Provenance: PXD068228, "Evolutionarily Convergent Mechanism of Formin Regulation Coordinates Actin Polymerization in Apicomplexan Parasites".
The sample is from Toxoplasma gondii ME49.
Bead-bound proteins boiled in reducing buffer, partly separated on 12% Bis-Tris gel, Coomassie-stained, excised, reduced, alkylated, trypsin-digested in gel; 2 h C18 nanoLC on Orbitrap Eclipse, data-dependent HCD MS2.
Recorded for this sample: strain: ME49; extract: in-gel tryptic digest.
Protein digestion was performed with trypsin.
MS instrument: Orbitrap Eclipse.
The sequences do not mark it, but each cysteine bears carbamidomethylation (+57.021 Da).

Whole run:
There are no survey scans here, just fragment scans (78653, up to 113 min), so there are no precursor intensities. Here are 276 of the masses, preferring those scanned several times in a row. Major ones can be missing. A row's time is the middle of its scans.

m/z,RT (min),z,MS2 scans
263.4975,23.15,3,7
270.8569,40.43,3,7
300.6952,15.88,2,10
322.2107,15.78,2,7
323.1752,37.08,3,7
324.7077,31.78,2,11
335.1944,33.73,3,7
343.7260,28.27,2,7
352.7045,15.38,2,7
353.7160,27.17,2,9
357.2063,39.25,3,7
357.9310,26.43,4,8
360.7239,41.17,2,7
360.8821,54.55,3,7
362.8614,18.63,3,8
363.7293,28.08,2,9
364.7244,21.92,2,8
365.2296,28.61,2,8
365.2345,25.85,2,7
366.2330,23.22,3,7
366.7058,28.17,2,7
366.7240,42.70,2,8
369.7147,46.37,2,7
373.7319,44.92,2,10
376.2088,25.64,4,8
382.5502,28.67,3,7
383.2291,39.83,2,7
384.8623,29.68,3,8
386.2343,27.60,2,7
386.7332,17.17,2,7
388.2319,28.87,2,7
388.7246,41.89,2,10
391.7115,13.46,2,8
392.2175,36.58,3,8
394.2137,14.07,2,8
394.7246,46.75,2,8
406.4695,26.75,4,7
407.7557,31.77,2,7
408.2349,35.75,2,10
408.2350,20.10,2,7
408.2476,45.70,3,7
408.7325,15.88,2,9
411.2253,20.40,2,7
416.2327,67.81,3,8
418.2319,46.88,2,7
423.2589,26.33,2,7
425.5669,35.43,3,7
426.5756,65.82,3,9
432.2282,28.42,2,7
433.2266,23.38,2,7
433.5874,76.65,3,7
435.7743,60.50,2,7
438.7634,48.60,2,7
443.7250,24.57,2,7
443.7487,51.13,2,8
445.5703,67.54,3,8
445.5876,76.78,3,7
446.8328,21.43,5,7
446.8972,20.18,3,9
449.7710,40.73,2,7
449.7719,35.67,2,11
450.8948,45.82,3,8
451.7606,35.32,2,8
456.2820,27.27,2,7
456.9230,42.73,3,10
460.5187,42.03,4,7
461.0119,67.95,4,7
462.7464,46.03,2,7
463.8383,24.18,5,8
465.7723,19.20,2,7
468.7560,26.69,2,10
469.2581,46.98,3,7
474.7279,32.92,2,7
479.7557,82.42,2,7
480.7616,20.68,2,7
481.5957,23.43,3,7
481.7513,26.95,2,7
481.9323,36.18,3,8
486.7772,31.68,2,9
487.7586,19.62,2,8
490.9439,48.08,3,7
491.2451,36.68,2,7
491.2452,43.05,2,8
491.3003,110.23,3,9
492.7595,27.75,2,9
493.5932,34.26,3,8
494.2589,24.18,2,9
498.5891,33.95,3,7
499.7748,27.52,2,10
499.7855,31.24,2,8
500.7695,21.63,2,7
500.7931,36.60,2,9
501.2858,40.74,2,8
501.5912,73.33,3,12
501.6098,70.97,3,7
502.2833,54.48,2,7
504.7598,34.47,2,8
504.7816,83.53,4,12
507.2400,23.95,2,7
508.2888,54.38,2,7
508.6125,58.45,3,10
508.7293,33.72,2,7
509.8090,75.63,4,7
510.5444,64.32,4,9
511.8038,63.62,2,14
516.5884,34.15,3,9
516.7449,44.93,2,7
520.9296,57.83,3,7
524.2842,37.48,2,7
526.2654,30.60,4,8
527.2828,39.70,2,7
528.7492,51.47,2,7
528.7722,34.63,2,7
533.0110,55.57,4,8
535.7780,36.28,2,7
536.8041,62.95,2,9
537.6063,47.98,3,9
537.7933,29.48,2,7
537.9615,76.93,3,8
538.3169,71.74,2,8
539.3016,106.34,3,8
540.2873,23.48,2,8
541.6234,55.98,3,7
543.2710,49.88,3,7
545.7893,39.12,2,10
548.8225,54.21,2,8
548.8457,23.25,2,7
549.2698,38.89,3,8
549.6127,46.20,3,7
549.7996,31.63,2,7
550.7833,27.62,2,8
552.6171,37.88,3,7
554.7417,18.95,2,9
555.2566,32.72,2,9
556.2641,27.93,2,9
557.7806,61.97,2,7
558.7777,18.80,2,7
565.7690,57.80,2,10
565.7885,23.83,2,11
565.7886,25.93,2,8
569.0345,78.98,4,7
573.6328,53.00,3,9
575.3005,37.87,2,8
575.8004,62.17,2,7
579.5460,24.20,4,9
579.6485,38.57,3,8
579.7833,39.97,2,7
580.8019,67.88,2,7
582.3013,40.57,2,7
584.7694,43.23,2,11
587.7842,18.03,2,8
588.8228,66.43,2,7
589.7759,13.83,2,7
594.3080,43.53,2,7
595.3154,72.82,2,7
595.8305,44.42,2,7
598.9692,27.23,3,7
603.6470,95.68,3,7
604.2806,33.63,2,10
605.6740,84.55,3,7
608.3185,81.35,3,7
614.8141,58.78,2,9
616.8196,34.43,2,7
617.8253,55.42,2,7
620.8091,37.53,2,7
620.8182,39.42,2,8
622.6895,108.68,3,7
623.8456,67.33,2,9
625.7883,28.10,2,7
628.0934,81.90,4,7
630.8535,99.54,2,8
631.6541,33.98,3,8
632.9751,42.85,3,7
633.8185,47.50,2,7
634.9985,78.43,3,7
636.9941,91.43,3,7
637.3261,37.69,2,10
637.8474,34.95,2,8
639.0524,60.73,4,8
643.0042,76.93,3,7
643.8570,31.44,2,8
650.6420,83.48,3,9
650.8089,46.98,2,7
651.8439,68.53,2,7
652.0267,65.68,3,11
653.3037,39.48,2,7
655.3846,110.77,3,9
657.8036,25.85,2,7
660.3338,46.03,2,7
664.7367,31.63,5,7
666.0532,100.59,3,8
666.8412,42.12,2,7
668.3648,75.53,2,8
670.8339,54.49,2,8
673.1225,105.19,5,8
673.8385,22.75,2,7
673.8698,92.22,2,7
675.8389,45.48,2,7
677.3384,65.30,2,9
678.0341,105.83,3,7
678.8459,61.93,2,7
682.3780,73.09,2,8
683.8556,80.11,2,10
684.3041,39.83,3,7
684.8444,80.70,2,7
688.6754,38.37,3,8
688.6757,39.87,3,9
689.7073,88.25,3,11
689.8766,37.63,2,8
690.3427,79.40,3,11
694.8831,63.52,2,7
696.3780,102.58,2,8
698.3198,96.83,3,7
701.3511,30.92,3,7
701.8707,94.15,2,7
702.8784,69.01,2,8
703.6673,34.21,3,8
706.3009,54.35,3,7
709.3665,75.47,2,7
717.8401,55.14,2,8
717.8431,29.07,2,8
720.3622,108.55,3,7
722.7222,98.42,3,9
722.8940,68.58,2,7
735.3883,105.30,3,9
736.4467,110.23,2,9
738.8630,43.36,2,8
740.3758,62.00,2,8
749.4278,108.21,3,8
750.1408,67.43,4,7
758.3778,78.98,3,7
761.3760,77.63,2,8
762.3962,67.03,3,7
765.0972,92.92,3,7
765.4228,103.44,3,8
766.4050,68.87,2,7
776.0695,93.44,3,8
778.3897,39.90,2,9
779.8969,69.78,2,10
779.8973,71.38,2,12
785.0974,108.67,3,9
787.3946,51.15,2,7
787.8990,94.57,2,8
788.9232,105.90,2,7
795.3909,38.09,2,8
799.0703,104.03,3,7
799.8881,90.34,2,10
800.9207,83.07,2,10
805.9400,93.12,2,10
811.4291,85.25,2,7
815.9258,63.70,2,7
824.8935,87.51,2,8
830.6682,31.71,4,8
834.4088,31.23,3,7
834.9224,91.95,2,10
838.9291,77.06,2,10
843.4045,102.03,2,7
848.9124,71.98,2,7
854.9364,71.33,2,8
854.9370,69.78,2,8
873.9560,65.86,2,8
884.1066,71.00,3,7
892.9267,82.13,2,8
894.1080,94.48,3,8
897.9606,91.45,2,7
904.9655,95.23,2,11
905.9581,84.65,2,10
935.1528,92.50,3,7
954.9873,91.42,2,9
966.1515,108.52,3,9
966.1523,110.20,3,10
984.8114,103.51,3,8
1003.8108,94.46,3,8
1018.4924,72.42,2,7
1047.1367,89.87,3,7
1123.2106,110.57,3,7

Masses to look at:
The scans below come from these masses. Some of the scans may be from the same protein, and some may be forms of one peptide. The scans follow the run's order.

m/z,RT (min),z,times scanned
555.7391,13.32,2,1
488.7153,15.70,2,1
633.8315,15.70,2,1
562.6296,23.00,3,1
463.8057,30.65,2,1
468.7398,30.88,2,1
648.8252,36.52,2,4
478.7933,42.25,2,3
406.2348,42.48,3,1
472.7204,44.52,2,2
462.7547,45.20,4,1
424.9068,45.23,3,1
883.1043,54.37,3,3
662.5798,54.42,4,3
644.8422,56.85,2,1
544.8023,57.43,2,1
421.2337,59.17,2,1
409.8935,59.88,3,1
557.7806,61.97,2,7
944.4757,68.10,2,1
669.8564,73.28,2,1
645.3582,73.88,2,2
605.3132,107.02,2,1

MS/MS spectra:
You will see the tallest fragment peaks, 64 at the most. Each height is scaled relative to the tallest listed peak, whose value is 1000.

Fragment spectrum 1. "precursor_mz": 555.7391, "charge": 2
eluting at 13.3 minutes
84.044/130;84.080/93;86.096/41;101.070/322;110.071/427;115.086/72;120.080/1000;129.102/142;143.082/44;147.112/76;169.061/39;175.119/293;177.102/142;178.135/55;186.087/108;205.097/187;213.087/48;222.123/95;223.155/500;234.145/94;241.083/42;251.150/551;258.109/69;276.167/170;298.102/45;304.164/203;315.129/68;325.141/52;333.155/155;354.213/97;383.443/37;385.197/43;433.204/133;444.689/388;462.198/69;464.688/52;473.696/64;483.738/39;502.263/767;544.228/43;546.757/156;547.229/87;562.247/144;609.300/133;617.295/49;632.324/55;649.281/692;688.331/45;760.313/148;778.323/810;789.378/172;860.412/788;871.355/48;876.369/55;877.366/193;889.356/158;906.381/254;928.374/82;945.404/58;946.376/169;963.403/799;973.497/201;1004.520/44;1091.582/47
Possible peptides:
* FGQESEEER | secure, 99%
Fragment annotation: 84.04 is imm(E-H2O), 101.07 is imm(Q), 120.08 is imm(F), 175.12 is y1, 177.10 is a2, 186.09 is int GQ, 205.10 is b2, 258.11 is int QE, 304.16 is y2, 315.13 is int GQE, 325.14 is y5^2, 333.16 is b3, 433.20 is y3, 444.69 is y7-H2O^2, 462.20 is b4, 473.70 is y8-NH3^2, 547.23 is precursor-NH3^2, 562.25 is y4, 649.28 is y5, 760.31 is y6-H2O, 778.32 is y6, 889.36 is y7-NH3, 906.38 is y7, 946.38 is y8-NH3, 963.40 is y8
Likely interfering peptide: HLATADPETR, 2+, precursor 555.78. Ions: 251.15 is b2, 276.17 is y2, 502.26 is y4, 609.30 is b6, 688.33 is y6, 789.38 is y7, 860.41 is y8, 973.50 is y9

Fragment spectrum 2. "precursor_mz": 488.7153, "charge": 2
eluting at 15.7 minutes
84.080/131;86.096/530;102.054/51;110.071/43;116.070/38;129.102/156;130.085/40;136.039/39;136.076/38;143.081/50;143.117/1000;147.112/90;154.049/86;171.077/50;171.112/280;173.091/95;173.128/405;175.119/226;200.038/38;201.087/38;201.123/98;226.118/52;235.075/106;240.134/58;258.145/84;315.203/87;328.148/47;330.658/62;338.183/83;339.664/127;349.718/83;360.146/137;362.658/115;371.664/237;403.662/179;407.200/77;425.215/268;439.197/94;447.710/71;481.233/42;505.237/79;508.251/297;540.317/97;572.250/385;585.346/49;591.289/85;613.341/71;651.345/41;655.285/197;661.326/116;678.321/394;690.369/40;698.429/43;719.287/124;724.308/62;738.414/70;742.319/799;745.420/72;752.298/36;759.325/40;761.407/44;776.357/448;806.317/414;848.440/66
Possible peptides:
* GLSM[Oxidation]M[Oxidation]SYR | secure, 99%
Fragment annotation: 86.10 is imm(L/I), 136.08 is imm(Y), 143.12 is a2, 171.11 is b2, 173.13 is int LS-CO, 175.12 is y1, 201.12 is int LS, 235.08 is int SM[Oxidation], 240.13 is b3-H2O, 258.15 is b3, 328.15 is y5-CH4SO^2, 338.18 is y2, 360.15 is y5^2, 371.66 is y6-CH4SO^2, 403.66 is y6^2, 407.20 is y3-H2O, 425.22 is y3, 508.25 is y4-CH4SO, 572.25 is y4, 655.29 is y5-CH4SO, 719.29 is y5, 742.32 is y6-CH4SO, 806.32 is y6

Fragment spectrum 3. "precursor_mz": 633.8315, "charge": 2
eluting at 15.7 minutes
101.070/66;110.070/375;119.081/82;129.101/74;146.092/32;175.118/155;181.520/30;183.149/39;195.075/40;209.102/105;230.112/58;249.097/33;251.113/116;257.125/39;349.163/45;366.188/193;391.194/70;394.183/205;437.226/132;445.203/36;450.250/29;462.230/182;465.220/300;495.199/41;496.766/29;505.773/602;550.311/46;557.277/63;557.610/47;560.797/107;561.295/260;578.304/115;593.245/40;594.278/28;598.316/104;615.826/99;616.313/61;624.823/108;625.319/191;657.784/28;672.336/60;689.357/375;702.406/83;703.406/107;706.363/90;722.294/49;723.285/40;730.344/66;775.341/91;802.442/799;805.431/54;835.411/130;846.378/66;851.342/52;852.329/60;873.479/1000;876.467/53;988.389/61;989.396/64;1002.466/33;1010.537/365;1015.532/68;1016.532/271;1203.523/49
Possible peptides:
* AGQHALQVASER | secure, 99%
Fragment annotation: 101.07 is a2, 110.07 is imm(H), 175.12 is y1, 209.10 is int HA, 257.13 is b3, 366.19 is a4, 391.19 is y3, 394.18 is b4, 437.23 is a5, 445.20 is y4-NH3, 462.23 is y4, 465.22 is b5, 496.77 is y9-H2O^2, 505.77 is y9^2, 550.31 is a6, 560.80 is y10-H2O^2, 561.30 is y5, 578.30 is b6, 598.32 is y11^2, 624.82 is precursor-H2O^2, 625.32 is precursor-NH3^2, 672.34 is y6-NH3, 689.36 is y6, 706.36 is b7, 802.44 is y7, 805.43 is b8, 873.48 is y8, 876.47 is b9, 1010.54 is y9

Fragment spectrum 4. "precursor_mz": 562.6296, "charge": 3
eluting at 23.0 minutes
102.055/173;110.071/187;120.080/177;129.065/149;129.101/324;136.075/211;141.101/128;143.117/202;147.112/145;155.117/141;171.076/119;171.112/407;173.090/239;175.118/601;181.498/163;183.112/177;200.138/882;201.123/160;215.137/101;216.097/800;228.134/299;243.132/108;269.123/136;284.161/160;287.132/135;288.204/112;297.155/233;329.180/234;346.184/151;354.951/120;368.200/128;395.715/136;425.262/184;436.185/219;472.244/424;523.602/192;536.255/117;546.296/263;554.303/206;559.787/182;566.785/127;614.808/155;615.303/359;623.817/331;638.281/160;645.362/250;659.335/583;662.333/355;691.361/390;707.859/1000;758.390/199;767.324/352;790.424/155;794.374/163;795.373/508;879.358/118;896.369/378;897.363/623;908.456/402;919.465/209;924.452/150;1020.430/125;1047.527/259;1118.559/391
Possible peptides:
* VATPAQAQEVHEHIR | secure, 99%
Fragment annotation: 102.06 is imm(E), 110.07 is imm(H), 143.12 is a2, 171.11 is b2, 175.12 is y1, 288.20 is y2, 297.16 is int PAQ, 346.18 is y5^2, 395.72 is y6^2, 425.26 is y3, 472.24 is y12^3, 554.30 is y4, 559.79 is y9^2, 566.79 is b11^2, 614.81 is y10-H2O^2, 615.30 is y10-NH3^2, 623.82 is y10^2, 659.34 is y11^2, 691.36 is y5, 707.86 is y12^2, 758.39 is y13^2, 790.42 is y6, 919.47 is y7, 1047.53 is y8, 1118.56 is y9

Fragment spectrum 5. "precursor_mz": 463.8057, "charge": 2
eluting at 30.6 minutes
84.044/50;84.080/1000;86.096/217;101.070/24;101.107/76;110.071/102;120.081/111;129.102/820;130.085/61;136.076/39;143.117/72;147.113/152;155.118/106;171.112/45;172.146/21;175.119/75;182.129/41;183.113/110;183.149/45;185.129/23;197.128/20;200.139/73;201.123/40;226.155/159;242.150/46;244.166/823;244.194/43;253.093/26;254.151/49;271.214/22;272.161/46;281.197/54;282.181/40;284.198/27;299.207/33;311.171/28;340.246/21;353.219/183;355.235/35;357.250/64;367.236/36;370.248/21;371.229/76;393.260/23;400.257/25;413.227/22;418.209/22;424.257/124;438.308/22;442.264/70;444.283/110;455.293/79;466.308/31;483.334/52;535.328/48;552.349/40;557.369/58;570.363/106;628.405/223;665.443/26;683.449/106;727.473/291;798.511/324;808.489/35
Possible peptides:
* TLLKNLPK | probable, 90%
Fragment annotation: 84.08 is imm(K-NH3), 86.10 is imm(L/I), 101.11 is imm(K), 129.10 is y1-H2O, 130.09 is y1-NH3, 147.11 is y1, 197.13 is b2-H2O, 226.16 is y2-H2O, 244.17 is y2, 357.25 is y3, 438.31 is b4-H2O, 455.29 is precursor-NH3^2, 552.35 is b5-H2O, 570.36 is b5, 665.44 is b6-H2O, 683.45 is b6

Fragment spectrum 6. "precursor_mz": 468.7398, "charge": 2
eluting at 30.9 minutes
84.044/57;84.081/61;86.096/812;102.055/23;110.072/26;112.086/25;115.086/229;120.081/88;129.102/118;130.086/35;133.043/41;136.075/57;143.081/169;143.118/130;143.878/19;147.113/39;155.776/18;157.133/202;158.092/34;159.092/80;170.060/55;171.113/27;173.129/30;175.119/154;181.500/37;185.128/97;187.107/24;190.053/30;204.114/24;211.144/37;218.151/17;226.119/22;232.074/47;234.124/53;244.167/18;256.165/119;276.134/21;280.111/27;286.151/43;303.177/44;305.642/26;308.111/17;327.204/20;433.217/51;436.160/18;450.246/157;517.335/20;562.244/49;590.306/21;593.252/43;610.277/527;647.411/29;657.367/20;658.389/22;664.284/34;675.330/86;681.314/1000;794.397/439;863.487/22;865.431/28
Possible peptides:
* AALACFQR | secure, 99%
Fragment annotation: 84.04 is imm(Q-NH3), 86.10 is imm(L/I), 112.09 is imm(R-NH3), 115.09 is a2, 120.08 is imm(F), 133.04 is imm(C(cam)), 143.08 is b2, 157.13 is int AL-CO, 158.09 is y1-NH3, 175.12 is y1, 185.13 is int AL, 232.07 is int AC, 256.17 is b3, 276.13 is int FQ, 286.15 is y2-NH3, 303.18 is y2, 305.64 is y4^2, 327.20 is b4, 433.22 is y7^2, 450.25 is y3, 593.25 is y4-NH3, 610.28 is y4, 664.28 is y5-NH3, 681.31 is y5, 794.40 is y6, 865.43 is y7

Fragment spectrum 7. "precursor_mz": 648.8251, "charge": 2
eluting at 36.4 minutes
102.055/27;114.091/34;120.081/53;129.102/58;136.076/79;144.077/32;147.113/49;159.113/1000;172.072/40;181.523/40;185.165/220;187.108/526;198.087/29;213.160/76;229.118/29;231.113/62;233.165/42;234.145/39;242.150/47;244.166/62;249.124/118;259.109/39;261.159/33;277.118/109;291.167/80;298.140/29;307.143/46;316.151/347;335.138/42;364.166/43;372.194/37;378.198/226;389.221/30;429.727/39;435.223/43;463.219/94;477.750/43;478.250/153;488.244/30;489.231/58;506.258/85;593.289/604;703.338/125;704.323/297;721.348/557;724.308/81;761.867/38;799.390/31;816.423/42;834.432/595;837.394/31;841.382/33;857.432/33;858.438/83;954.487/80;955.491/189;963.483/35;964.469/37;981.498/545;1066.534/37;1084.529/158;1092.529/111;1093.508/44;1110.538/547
Possible peptides:
* SVEFLQSQSGSK | secure, 99%
Fragment annotation: 102.06 is imm(E), 120.08 is imm(F), 129.10 is y1-H2O, 147.11 is y1, 159.11 is a2, 187.11 is b2, 229.12 is int VE, 233.17 is int FL-CO, 234.15 is y2, 242.15 is int LQ, 249.12 is int EF-CO, 259.11 is int EF-H2O, 261.16 is int FL, 277.12 is int EF, 291.17 is y3, 298.14 is b3-H2O, 316.15 is b3, 378.20 is y4, 389.22 is int FLQ, 435.22 is a4, 463.22 is b4, 488.24 is y5-H2O, 489.23 is y5-NH3, 506.26 is y5, 593.29 is y6, 703.34 is y7-H2O, 704.32 is y7-NH3, 721.35 is y7, 816.42 is y8-H2O, 834.43 is y8, 963.48 is y9-H2O, 964.47 is y9-NH3, 981.50 is y9, 1092.53 is y10-H2O, 1093.51 is y10-NH3, 1110.54 is y10

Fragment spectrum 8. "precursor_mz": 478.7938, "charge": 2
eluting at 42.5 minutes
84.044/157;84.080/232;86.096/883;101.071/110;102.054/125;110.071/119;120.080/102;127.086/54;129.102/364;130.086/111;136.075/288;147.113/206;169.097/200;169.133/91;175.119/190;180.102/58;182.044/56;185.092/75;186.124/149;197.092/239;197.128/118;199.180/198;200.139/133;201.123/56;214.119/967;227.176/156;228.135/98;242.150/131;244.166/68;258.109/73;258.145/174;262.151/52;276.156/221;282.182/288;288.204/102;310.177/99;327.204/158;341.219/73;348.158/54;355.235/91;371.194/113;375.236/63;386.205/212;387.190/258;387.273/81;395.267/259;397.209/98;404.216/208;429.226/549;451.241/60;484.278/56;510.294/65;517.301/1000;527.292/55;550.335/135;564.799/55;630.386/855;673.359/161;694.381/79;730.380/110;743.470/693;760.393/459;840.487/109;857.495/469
Possible peptides:
* VNIILQEK | secure, 99%
Fragment annotation: 84.04 is imm(E-H2O), 84.08 is imm(K-NH3), 86.10 is imm(L/I), 101.07 is imm(Q), 102.05 is imm(E), 129.10 is y1-H2O, 130.09 is y1-NH3, 147.11 is y1, 186.12 is a2, 197.09 is b2-NH3, 199.18 is int II-CO, 200.14 is int NI-CO, 214.12 is b2, 227.18 is int II, 228.14 is int NI, 242.15 is int LQ, 258.11 is int QE, 258.15 is y2-H2O, 276.16 is y2, 310.18 is b3-NH3, 327.20 is b3, 341.22 is int NII, 355.24 is int ILQ, 371.19 is int LQE, 386.21 is y3-H2O, 387.19 is y3-NH3, 404.22 is y3, 484.28 is int ILQE, 517.30 is y4, 630.39 is y5, 743.47 is y6, 840.49 is y7-NH3

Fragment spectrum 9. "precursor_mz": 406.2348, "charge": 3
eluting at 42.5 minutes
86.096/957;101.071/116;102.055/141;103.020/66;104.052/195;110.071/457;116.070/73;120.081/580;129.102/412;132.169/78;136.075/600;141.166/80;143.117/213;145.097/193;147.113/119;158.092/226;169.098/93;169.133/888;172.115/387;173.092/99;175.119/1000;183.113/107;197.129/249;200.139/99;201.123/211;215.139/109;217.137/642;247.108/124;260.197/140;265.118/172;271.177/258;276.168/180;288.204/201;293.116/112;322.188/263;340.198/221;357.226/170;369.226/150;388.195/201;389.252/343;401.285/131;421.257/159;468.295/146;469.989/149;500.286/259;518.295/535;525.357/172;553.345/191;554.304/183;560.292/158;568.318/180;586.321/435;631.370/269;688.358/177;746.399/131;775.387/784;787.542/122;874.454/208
Possible peptides:
* KAASIDIETLR | secure, 99%
Fragment annotation: 86.10 is imm(L/I), 102.06 is imm(E), 158.09 is y1-NH3, 175.12 is y1, 183.11 is b2-NH3, 200.14 is b2, 271.18 is b3, 288.20 is y2, 340.20 is b4-H2O, 389.25 is y3, 500.29 is y4-H2O, 518.30 is y4, 586.32 is b6, 746.40 is y6

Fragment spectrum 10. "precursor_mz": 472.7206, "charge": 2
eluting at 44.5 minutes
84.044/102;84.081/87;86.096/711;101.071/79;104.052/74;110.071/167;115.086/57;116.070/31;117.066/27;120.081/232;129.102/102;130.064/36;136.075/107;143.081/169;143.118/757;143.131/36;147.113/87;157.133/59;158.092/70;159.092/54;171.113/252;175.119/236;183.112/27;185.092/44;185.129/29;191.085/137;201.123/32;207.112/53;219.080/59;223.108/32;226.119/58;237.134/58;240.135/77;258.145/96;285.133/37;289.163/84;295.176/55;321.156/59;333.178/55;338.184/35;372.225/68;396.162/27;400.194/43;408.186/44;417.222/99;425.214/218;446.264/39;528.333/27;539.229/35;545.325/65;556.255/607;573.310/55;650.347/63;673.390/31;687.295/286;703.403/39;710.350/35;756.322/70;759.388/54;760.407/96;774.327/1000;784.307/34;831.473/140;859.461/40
Relative to scan 2, this peptide measures about 31.99 Da lighter. The peaks in common include that scan's b2, b3, y1, y2 and y3. Moved by the same mass: scan 2's y5 to 687.30, y6 to 774.33.
Possible peptides:
* GLSMMSYR | secure, 99%
Fragment annotation: 86.10 is imm(L/I), 104.05 is imm(M), 136.08 is imm(Y), 143.12 is a2, 158.09 is y1-NH3, 171.11 is b2, 175.12 is y1, 183.11 is int LS-H2O, 191.09 is int SM-CO, 201.12 is int LS, 219.08 is int SM, 240.14 is b3-H2O, 258.15 is b3, 321.16 is y2-NH3, 338.18 is y2, 408.19 is y3-NH3, 425.21 is y3, 539.23 is y4-NH3, 556.26 is y4, 687.30 is y5, 756.32 is y6-H2O, 774.33 is y6
Likely interfering peptide: GSQFHVWGVQGGR, 3+, precursor 472.24. Ions: 289.16 is y3, 417.22 is y4, 573.31 is y6, 759.39 is y7

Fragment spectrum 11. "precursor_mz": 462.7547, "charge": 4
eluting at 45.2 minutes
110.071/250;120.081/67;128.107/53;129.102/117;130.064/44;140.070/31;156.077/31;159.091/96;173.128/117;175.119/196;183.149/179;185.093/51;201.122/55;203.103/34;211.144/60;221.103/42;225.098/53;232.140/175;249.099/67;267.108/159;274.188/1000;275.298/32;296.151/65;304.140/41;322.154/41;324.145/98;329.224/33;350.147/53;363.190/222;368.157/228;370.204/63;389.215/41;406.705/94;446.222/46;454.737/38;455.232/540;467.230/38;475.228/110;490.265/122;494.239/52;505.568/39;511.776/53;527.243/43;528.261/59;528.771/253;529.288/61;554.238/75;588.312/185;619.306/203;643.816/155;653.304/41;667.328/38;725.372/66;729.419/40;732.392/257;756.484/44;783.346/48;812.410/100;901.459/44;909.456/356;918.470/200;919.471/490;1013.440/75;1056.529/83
Possible peptides:
* LKEASLSPLPSHLQDGR | secure, 99%
Fragment annotation: 110.07 is imm(H), 175.12 is y1, 232.14 is y2, 304.14 is int PSH-H2O, 322.15 is int PSH, 363.19 is y6^2, 370.20 is y14^4, 406.71 is y7^2, 446.22 is y8-H2O^2, 455.23 is y8^2, 475.23 is y4, 494.24 is int HLQD, 511.78 is y9^2, 588.31 is y5, 725.37 is y6, 729.42 is b7, 812.41 is y7, 909.46 is y8
Likely interfering peptide: VTEHWLETDVR, 3+, precursor 462.23. Ions: 201.12 is b2, 274.19 is y2, 389.22 is y3, 490.27 is y4, 619.31 is y5, 653.30 is b5, 732.39 is y6, 918.47 is y7

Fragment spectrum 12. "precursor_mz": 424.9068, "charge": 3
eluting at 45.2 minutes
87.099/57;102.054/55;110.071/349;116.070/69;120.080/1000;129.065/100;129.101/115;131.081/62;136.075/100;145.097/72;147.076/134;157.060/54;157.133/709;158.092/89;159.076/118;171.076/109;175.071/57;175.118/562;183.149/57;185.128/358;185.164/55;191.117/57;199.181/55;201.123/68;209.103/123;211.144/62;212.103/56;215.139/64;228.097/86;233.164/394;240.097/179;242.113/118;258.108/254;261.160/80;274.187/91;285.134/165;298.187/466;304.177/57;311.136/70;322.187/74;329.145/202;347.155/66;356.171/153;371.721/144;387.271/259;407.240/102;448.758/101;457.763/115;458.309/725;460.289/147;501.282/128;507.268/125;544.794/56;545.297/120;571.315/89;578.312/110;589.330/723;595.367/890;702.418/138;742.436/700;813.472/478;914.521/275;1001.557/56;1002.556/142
Possible peptides:
* LASSTAFHALVR | secure, 99%
Fragment annotation: 110.07 is imm(H), 120.08 is imm(F), 131.08 is int AS-CO, 147.08 is int SS-CO, 157.06 is int SS-H2O, 157.13 is a2, 158.09 is y1-NH3, 159.08 is int AS, 175.07 is int SS, 175.12 is y1, 185.13 is b2, 209.10 is int HA, 274.19 is y2, 285.13 is int FH, 298.19 is y5^2, 322.19 is int HAL, 347.16 is int ASST, 356.17 is int AFH, 371.72 is y6^2, 387.27 is y3, 407.24 is y7^2, 448.76 is y8-H2O^2, 457.76 is y8^2, 458.31 is y4, 501.28 is y9^2, 544.79 is y10^2, 595.37 is y5, 742.44 is y6, 813.47 is y7, 914.52 is y8, 1001.56 is y9

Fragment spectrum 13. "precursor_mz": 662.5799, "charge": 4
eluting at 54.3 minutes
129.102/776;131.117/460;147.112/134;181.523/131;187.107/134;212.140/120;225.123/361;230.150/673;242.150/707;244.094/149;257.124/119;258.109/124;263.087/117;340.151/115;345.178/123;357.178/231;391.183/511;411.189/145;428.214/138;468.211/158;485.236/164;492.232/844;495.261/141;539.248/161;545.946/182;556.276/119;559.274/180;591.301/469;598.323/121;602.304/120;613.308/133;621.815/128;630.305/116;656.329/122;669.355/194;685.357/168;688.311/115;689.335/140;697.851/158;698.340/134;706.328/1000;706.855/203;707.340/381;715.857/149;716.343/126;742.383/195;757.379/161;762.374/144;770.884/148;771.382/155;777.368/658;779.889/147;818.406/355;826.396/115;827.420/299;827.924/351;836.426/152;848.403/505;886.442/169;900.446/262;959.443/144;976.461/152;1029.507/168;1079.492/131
Possible peptides:
* LQQDLAVIDHHVNSTQAADVTKDE | secure, 99%
Fragment annotation: 212.14 is int TK-H2O, 225.12 is b2-NH3, 230.15 is int TK, 242.15 is b2, 244.09 is int QD, 257.12 is int QQ, 258.11 is int AAD, 263.09 is y2, 345.18 is int TKD, 357.18 is int QDL, 391.18 is y3, 428.21 is int QDLA, 468.21 is b4-NH3, 485.24 is b4, 492.23 is y4, 495.26 is b13^3, 539.25 is y10^2, 591.30 is y5, 598.32 is b5, 669.36 is b6, 685.36 is b12^2, 688.31 is y6-H2O, 689.34 is y13^2, 706.33 is y6, 742.38 is b13^2, 777.37 is y7, 826.40 is y15^2, 827.42 is b15-H2O^2, 827.92 is b15-NH3^2, 836.43 is b15^2, 848.40 is y8, 900.45 is b16^2, 959.44 is y9-NH3, 976.46 is y9

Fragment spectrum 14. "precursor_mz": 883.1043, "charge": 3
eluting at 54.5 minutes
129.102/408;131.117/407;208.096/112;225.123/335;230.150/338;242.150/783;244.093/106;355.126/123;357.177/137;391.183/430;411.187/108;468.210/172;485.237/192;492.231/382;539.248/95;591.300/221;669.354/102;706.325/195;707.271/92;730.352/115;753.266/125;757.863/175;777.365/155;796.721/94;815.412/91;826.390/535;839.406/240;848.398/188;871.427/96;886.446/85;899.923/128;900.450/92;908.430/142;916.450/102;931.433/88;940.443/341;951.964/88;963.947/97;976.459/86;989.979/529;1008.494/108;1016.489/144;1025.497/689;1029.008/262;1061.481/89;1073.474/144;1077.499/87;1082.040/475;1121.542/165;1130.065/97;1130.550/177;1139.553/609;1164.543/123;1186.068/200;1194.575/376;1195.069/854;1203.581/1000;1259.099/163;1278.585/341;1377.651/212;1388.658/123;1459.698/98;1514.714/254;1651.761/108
The same neutral mass as scan 13, at another charge and at about the same time. Shared peaks include scan 13's y3, y4, y5, y6, y7, y8, y9 and y15^2.
Possible peptides:
* LQQDLAVIDHHVNSTQAADVTKDE | secure, 99%
Fragment annotation: 225.12 is b2-NH3, 230.15 is int TK, 242.15 is b2, 244.09 is int QD, 357.18 is int QDL, 391.18 is y3, 468.21 is b4-NH3, 485.24 is b4, 492.23 is y4, 591.30 is y5, 669.35 is b6, 706.33 is y6, 757.86 is y14^2, 777.37 is y7, 826.39 is y15^2, 848.40 is y8, 900.45 is b16^2, 931.43 is y17-H2O^2, 940.44 is y17^2, 976.46 is y9, 989.98 is y18^2, 1016.49 is y19-H2O^2, 1025.50 is y19^2, 1029.01 is b19^2, 1077.50 is y10, 1082.04 is y20^2, 1130.55 is y21-H2O^2, 1139.55 is y21^2, 1164.54 is y11, 1194.58 is y22-H2O^2, 1195.07 is y22-NH3^2, 1203.58 is y22^2, 1259.10 is y23-NH3^2, 1278.59 is y12, 1377.65 is y13, 1514.71 is y14, 1651.76 is y15

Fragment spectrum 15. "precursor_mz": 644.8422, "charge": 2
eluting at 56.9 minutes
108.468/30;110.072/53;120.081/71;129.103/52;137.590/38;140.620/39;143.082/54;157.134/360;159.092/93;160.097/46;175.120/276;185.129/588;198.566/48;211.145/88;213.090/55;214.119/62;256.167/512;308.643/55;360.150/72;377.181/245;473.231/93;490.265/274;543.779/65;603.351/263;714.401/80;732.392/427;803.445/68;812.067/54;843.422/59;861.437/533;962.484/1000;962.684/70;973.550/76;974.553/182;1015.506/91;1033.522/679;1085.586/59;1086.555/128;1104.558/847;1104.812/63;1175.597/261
Possible peptides:
* LAAATEELLSDR | secure, 99%
Fragment annotation: 143.08 is int AA, 157.13 is a2, 175.12 is y1, 185.13 is b2, 214.12 is int AAA, 256.17 is b3, 360.15 is y3-NH3, 377.18 is y3, 490.27 is y4, 543.78 is y10-H2O^2, 603.35 is y5, 732.39 is y6, 843.42 is y7-H2O, 861.44 is y7, 962.48 is y8, 1015.51 is y9-H2O, 1033.52 is y9, 1086.56 is y10-H2O, 1104.56 is y10, 1175.60 is y11

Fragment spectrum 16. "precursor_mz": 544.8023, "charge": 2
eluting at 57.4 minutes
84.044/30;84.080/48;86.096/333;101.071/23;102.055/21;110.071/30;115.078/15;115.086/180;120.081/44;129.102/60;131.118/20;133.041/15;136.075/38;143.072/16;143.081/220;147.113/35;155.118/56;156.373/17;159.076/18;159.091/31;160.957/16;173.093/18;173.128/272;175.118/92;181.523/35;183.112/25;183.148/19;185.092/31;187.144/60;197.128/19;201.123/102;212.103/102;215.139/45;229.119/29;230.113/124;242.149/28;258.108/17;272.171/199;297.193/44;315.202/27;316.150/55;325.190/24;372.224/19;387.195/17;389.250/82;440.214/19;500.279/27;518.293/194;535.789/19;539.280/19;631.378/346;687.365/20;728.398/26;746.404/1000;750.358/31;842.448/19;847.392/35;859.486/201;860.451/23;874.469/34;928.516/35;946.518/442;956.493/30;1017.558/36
Compared with scan 9, this peptide measures about 128.09 Da lighter. Shared peaks include that scan's y1, y3, y4 and y6. Moved by the same mass: that scan's b3 to 143.08 (b2 here).
Possible peptides:
* AASIDIETLR | secure, 99%
Fragment annotation: 84.04 is imm(E-H2O), 86.10 is imm(L/I), 102.06 is imm(E), 115.09 is a2, 143.08 is b2, 159.08 is int AS, 173.13 is int SI-CO, 175.12 is y1, 183.11 is int SI-H2O, 187.14 is int TL-CO, 197.13 is int TL-H2O, 201.12 is int SI, 212.10 is b3-H2O, 215.14 is int TL, 229.12 is int ID, 230.11 is b3, 316.15 is int SID, 325.19 is b4-H2O, 372.22 is y3-NH3, 389.25 is y3, 440.21 is b5-H2O, 500.28 is y4-H2O, 518.29 is y4, 535.79 is precursor-H2O^2, 631.38 is y5, 728.40 is y6-H2O, 746.40 is y6, 859.49 is y7, 928.52 is y8-H2O, 946.52 is y8, 1017.56 is y9

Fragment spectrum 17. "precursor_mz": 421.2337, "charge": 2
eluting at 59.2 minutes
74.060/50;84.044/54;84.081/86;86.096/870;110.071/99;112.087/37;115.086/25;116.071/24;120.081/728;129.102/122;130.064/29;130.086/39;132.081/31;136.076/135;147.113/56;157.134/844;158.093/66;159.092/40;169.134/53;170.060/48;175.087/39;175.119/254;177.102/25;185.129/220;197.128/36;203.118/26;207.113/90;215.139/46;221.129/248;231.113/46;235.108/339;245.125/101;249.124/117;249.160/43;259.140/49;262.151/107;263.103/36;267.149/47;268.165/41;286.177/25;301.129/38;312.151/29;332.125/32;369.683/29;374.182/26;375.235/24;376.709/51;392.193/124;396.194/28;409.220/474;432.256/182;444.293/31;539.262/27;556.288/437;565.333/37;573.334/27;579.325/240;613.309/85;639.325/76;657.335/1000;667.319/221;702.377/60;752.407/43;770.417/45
Possible peptides:
* ALTFFSR | secure, 99%
Fragment annotation: 74.06 is imm(T), 86.10 is imm(L/I), 112.09 is imm(R-NH3), 120.08 is imm(F), 157.13 is a2, 158.09 is y1-NH3, 175.12 is y1, 185.13 is b2, 197.13 is int LT-H2O, 207.11 is int FS-CO, 215.14 is int LT, 221.13 is int TF-CO, 231.11 is int TF-H2O, 235.11 is int FS, 245.13 is y2-NH3, 249.12 is int TF, 262.15 is y2, 268.17 is b3-H2O, 286.18 is b3, 376.71 is y6-H2O^2, 392.19 is y3-NH3, 396.19 is int TFF, 409.22 is y3, 539.26 is y4-NH3, 556.29 is y4, 639.33 is y5-H2O, 657.34 is y5, 752.41 is y6-H2O, 770.42 is y6

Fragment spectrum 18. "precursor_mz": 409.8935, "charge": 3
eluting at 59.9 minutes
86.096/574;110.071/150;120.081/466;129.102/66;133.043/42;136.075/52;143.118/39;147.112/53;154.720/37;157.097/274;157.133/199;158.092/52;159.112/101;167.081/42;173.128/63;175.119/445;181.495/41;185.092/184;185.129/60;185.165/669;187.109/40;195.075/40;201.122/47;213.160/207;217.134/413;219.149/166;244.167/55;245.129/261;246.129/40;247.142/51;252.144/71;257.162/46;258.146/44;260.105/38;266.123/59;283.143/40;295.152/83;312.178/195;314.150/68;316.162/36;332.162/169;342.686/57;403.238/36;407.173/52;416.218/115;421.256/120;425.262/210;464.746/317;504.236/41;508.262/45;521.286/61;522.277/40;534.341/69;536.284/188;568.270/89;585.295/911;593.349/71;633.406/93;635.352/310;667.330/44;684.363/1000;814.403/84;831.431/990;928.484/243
Possible peptides:
* VLSPFVCLHR | secure, 99%
Fragment annotation: 86.10 is imm(L/I), 110.07 is imm(H), 120.08 is imm(F), 133.04 is imm(C(cam)), 157.10 is int SP-CO, 158.09 is y1-NH3, 167.08 is int SP-H2O, 173.13 is int LS-CO, 175.12 is y1, 185.09 is int SP, 185.17 is a2, 201.12 is int LS, 213.16 is b2, 217.13 is int PF-CO, 219.15 is int FV-CO, 245.13 is int PF, 247.14 is int FV, 260.11 is int VC, 295.15 is y2-NH3, 312.18 is y2, 314.15 is int SPF-H2O, 332.16 is int SPF, 342.69 is y5^2, 407.17 is int FVC, 416.22 is y6^2, 425.26 is y3, 464.75 is y7^2, 508.26 is y8^2, 568.27 is y4-NH3, 585.30 is y4, 667.33 is y5-NH3, 684.36 is y5, 814.40 is y6-NH3, 831.43 is y6, 928.48 is y7

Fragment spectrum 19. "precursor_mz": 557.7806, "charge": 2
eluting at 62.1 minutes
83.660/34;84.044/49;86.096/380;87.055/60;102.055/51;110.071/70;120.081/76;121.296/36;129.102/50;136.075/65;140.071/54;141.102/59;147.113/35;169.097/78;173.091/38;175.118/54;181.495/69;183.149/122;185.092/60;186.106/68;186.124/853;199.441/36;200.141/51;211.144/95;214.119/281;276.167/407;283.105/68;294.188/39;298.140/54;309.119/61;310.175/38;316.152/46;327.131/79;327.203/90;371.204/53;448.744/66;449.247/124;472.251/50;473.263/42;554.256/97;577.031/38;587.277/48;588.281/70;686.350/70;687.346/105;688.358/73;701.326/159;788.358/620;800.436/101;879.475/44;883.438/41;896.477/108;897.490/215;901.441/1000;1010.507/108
Possible peptides:
* NVLSFYDTR | secure, 99%
Fragment annotation: 86.10 is imm(L/I), 87.06 is a1, 120.08 is imm(F), 136.08 is imm(Y), 175.12 is y1, 186.12 is a2, 214.12 is b2, 276.17 is y2, 310.18 is b3-NH3, 327.20 is b3, 554.26 is y4, 701.33 is y5, 788.36 is y6, 883.44 is y7-H2O, 901.44 is y7

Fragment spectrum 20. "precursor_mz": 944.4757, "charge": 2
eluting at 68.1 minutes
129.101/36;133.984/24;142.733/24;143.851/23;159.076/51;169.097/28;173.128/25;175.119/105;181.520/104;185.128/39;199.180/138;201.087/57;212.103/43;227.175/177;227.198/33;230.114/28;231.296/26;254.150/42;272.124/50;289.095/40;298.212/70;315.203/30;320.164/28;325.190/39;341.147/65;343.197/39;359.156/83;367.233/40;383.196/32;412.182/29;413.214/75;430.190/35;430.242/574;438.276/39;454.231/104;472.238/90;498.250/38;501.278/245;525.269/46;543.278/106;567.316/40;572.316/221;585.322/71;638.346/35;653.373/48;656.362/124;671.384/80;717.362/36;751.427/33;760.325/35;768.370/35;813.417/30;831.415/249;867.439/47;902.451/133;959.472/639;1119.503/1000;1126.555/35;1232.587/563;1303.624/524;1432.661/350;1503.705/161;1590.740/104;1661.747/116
Possible peptides:
* LLASAEALCGACVAAPASR | secure, 99%
Fragment annotation: 159.08 is int AS, 169.10 is int AP, 175.12 is y1, 185.13 is int LA, 199.18 is a2, 201.09 is int AE, 212.10 is int ASA-H2O, 227.18 is b2, 230.11 is int ASA, 272.12 is int AEA, 289.10 is int CGA, 298.21 is b3, 343.20 is int LASA, 359.16 is int ASAE, 367.23 is b4-H2O, 413.21 is y4-NH3, 430.24 is y4, 438.28 is b5-H2O, 501.28 is y5, 567.32 is b6-H2O, 572.32 is y6, 585.32 is b6, 638.35 is b7-H2O, 653.37 is y7-H2O, 656.36 is b7, 671.38 is y7, 751.43 is b8-H2O, 831.42 is y8, 902.45 is y9, 959.47 is y10, 1119.50 is y11, 1232.59 is y12, 1303.62 is y13, 1432.66 is y14, 1503.71 is y15, 1590.74 is y16

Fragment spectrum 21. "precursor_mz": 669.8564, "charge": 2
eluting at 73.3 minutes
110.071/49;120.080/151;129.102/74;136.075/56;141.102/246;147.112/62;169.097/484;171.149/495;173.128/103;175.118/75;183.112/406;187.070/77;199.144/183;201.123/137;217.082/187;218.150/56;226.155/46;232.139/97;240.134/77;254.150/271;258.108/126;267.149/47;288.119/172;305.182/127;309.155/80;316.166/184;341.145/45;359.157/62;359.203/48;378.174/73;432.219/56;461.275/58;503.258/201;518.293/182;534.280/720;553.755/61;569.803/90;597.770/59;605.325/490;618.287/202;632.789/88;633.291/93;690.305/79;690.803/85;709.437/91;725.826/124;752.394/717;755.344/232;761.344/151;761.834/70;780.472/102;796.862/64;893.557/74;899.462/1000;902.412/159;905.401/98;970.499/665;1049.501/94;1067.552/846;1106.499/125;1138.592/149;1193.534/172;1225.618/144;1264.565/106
Possible peptides:
* LSAPAFFSGGVSAK | secure, 99%
Fragment annotation: 120.08 is imm(F), 129.10 is y1-H2O, 141.10 is int AP-CO, 147.11 is y1, 169.10 is int AP, 173.13 is a2, 183.11 is b2-H2O, 201.12 is b2, 218.15 is y2, 240.13 is int APA, 254.15 is b3-H2O, 305.18 is y3, 316.17 is int PAF, 461.28 is y5, 518.29 is y6, 534.28 is y11^2, 569.80 is y12^2, 605.33 is y7, 752.39 is y8, 899.46 is y9, 970.50 is y10, 1067.55 is y11, 1138.59 is y12, 1225.62 is y13

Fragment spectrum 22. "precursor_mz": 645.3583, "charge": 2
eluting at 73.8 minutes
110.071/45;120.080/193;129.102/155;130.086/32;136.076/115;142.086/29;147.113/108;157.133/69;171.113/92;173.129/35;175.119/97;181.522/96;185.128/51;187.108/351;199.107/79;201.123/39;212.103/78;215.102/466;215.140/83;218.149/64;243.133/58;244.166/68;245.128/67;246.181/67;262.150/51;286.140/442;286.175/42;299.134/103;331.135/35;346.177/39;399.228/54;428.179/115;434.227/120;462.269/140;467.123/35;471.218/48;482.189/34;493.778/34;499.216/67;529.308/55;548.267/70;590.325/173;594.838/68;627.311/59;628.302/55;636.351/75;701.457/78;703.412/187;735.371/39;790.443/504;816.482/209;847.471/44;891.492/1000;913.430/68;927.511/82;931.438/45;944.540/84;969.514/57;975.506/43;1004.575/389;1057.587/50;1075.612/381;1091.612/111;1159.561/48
Possible peptides:
* DVALTSLQSLSR | secure, 99%
Fragment annotation: 157.13 is int AL-CO, 171.11 is int VA, 173.13 is int SL-CO, 175.12 is y1, 185.13 is int AL, 187.11 is a2, 201.12 is int SL, 215.10 is b2, 215.14 is int LT, 245.13 is y2-NH3, 262.15 is y2, 286.14 is b3, 286.18 is int ALT, 399.23 is b4, 462.27 is y4, 529.31 is y10-H2O^2, 590.33 is y5, 636.35 is precursor-H2O^2, 703.41 is y6, 790.44 is y7, 891.49 is y8, 1004.58 is y9, 1057.59 is y10-H2O, 1075.61 is y10

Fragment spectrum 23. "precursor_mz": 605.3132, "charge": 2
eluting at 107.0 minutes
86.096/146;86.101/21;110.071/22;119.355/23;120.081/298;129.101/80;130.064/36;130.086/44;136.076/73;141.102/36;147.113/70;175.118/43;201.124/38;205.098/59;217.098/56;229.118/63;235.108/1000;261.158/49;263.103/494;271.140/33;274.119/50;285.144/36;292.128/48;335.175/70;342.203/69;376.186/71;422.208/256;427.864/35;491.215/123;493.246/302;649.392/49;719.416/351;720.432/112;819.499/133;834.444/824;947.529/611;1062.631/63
Possible peptides:
* DFLDIIASGMK | secure, 99%
Fragment annotation: 86.10 is imm(L/I), 120.08 is imm(F), 129.10 is y1-H2O, 130.09 is y1-NH3, 147.11 is y1, 201.12 is int LD-CO, 229.12 is int LD, 235.11 is a2, 261.16 is int FL, 263.10 is b2, 335.18 is y3, 342.20 is int LDI, 376.19 is b3, 422.21 is y4, 491.22 is b4, 493.25 is y5, 719.42 is y7, 834.44 is y8, 947.53 is y9

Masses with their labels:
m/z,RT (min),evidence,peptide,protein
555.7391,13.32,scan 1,FGQESEEER,HEAT repeat-containing protein 1 (A0A125YY44)
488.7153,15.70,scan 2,GLSM[Oxidation]M[Oxidation]SYR,Uncharacterized protein (A0A125YXK6)
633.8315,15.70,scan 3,AGQHALQVASER,HEAT repeat-containing protein 1 (A0A125YY44)
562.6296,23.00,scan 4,VATPAQAQEVHEHIR,TPI-I
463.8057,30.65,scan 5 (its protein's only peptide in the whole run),TLLKNLPK,tRNA nucleotidyltransferase/poly(A) polymerase family protein (S8ETM8) (rests on one peptide)
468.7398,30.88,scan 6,AALACFQR,HEAT repeat-containing protein 1 (A0A125YY44)
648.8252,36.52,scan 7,SVEFLQSQSGSK,Uncharacterized protein (A0A125YXK6)
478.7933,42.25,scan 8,VNIILQEK,TPI-I
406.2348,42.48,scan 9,KAASIDIETLR,HEAT repeat-containing protein 1 (A0A125YY44)
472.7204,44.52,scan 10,GLSMMSYR,Uncharacterized protein (A0A125YXK6)
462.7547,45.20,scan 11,LKEASLSPLPSHLQDGR,HEAT repeat-containing protein 1 (A0A125YY44)
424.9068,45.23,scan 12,LASSTAFHALVR,HEAT repeat-containing protein 1 (A0A125YY44)
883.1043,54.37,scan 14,LQQDLAVIDHHVNSTQAADVTKDE,Uncharacterized protein (A0A125YXK6)
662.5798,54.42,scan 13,LQQDLAVIDHHVNSTQAADVTKDE,Uncharacterized protein (A0A125YXK6)
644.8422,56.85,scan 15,LAAATEELLSDR,HEAT repeat-containing protein 1 (A0A125YY44)
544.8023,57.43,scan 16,AASIDIETLR,HEAT repeat-containing protein 1 (A0A125YY44)
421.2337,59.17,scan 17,ALTFFSR,HEAT repeat-containing protein 1 (A0A125YY44)
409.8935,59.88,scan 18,VLSPFVCLHR,HEAT repeat-containing protein 1 (A0A125YY44)
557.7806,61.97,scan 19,NVLSFYDTR,Uncharacterized protein (A0A125YXK6)
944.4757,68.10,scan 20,LLASAEALCGACVAAPASR,HEAT repeat-containing protein 1 (A0A125YY44)
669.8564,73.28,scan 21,LSAPAFFSGGVSAK,HEAT repeat-containing protein 1 (A0A125YY44)
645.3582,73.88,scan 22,DVALTSLQSLSR,HEAT repeat-containing protein 1 (A0A125YY44)
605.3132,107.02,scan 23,DFLDIIASGMK,TPI-I

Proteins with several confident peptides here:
- Scans 1, 3, 6, 9, 11, 12, 15, 16, 17, 18, 20, 21 and 22: 13 peptides of HEAT repeat-containing protein 1 (TGME49_311030, A0A125YY44). These scans cover residues 44-66, 221-237, 391-402, 439-457, 493-504, 557-563, 610-618, 652-659, 708-717, 740-753 and 898-909 of its 3738 residues.
- Scans 2, 7, 10, 13, 14 and 19: 4 peptides of Uncharacterized protein (TGME49_252630, A0A125YXK6). These scans cover residues 34-41, 83-103 and 113-136 of its 136 residues.
- Scans 4, 8 and 23: 3 peptides of Triosephosphate isomerase (TPI-I, A0A125YV68). These scans cover residues 113-120, 176-190 and 240-250 of its 253 residues.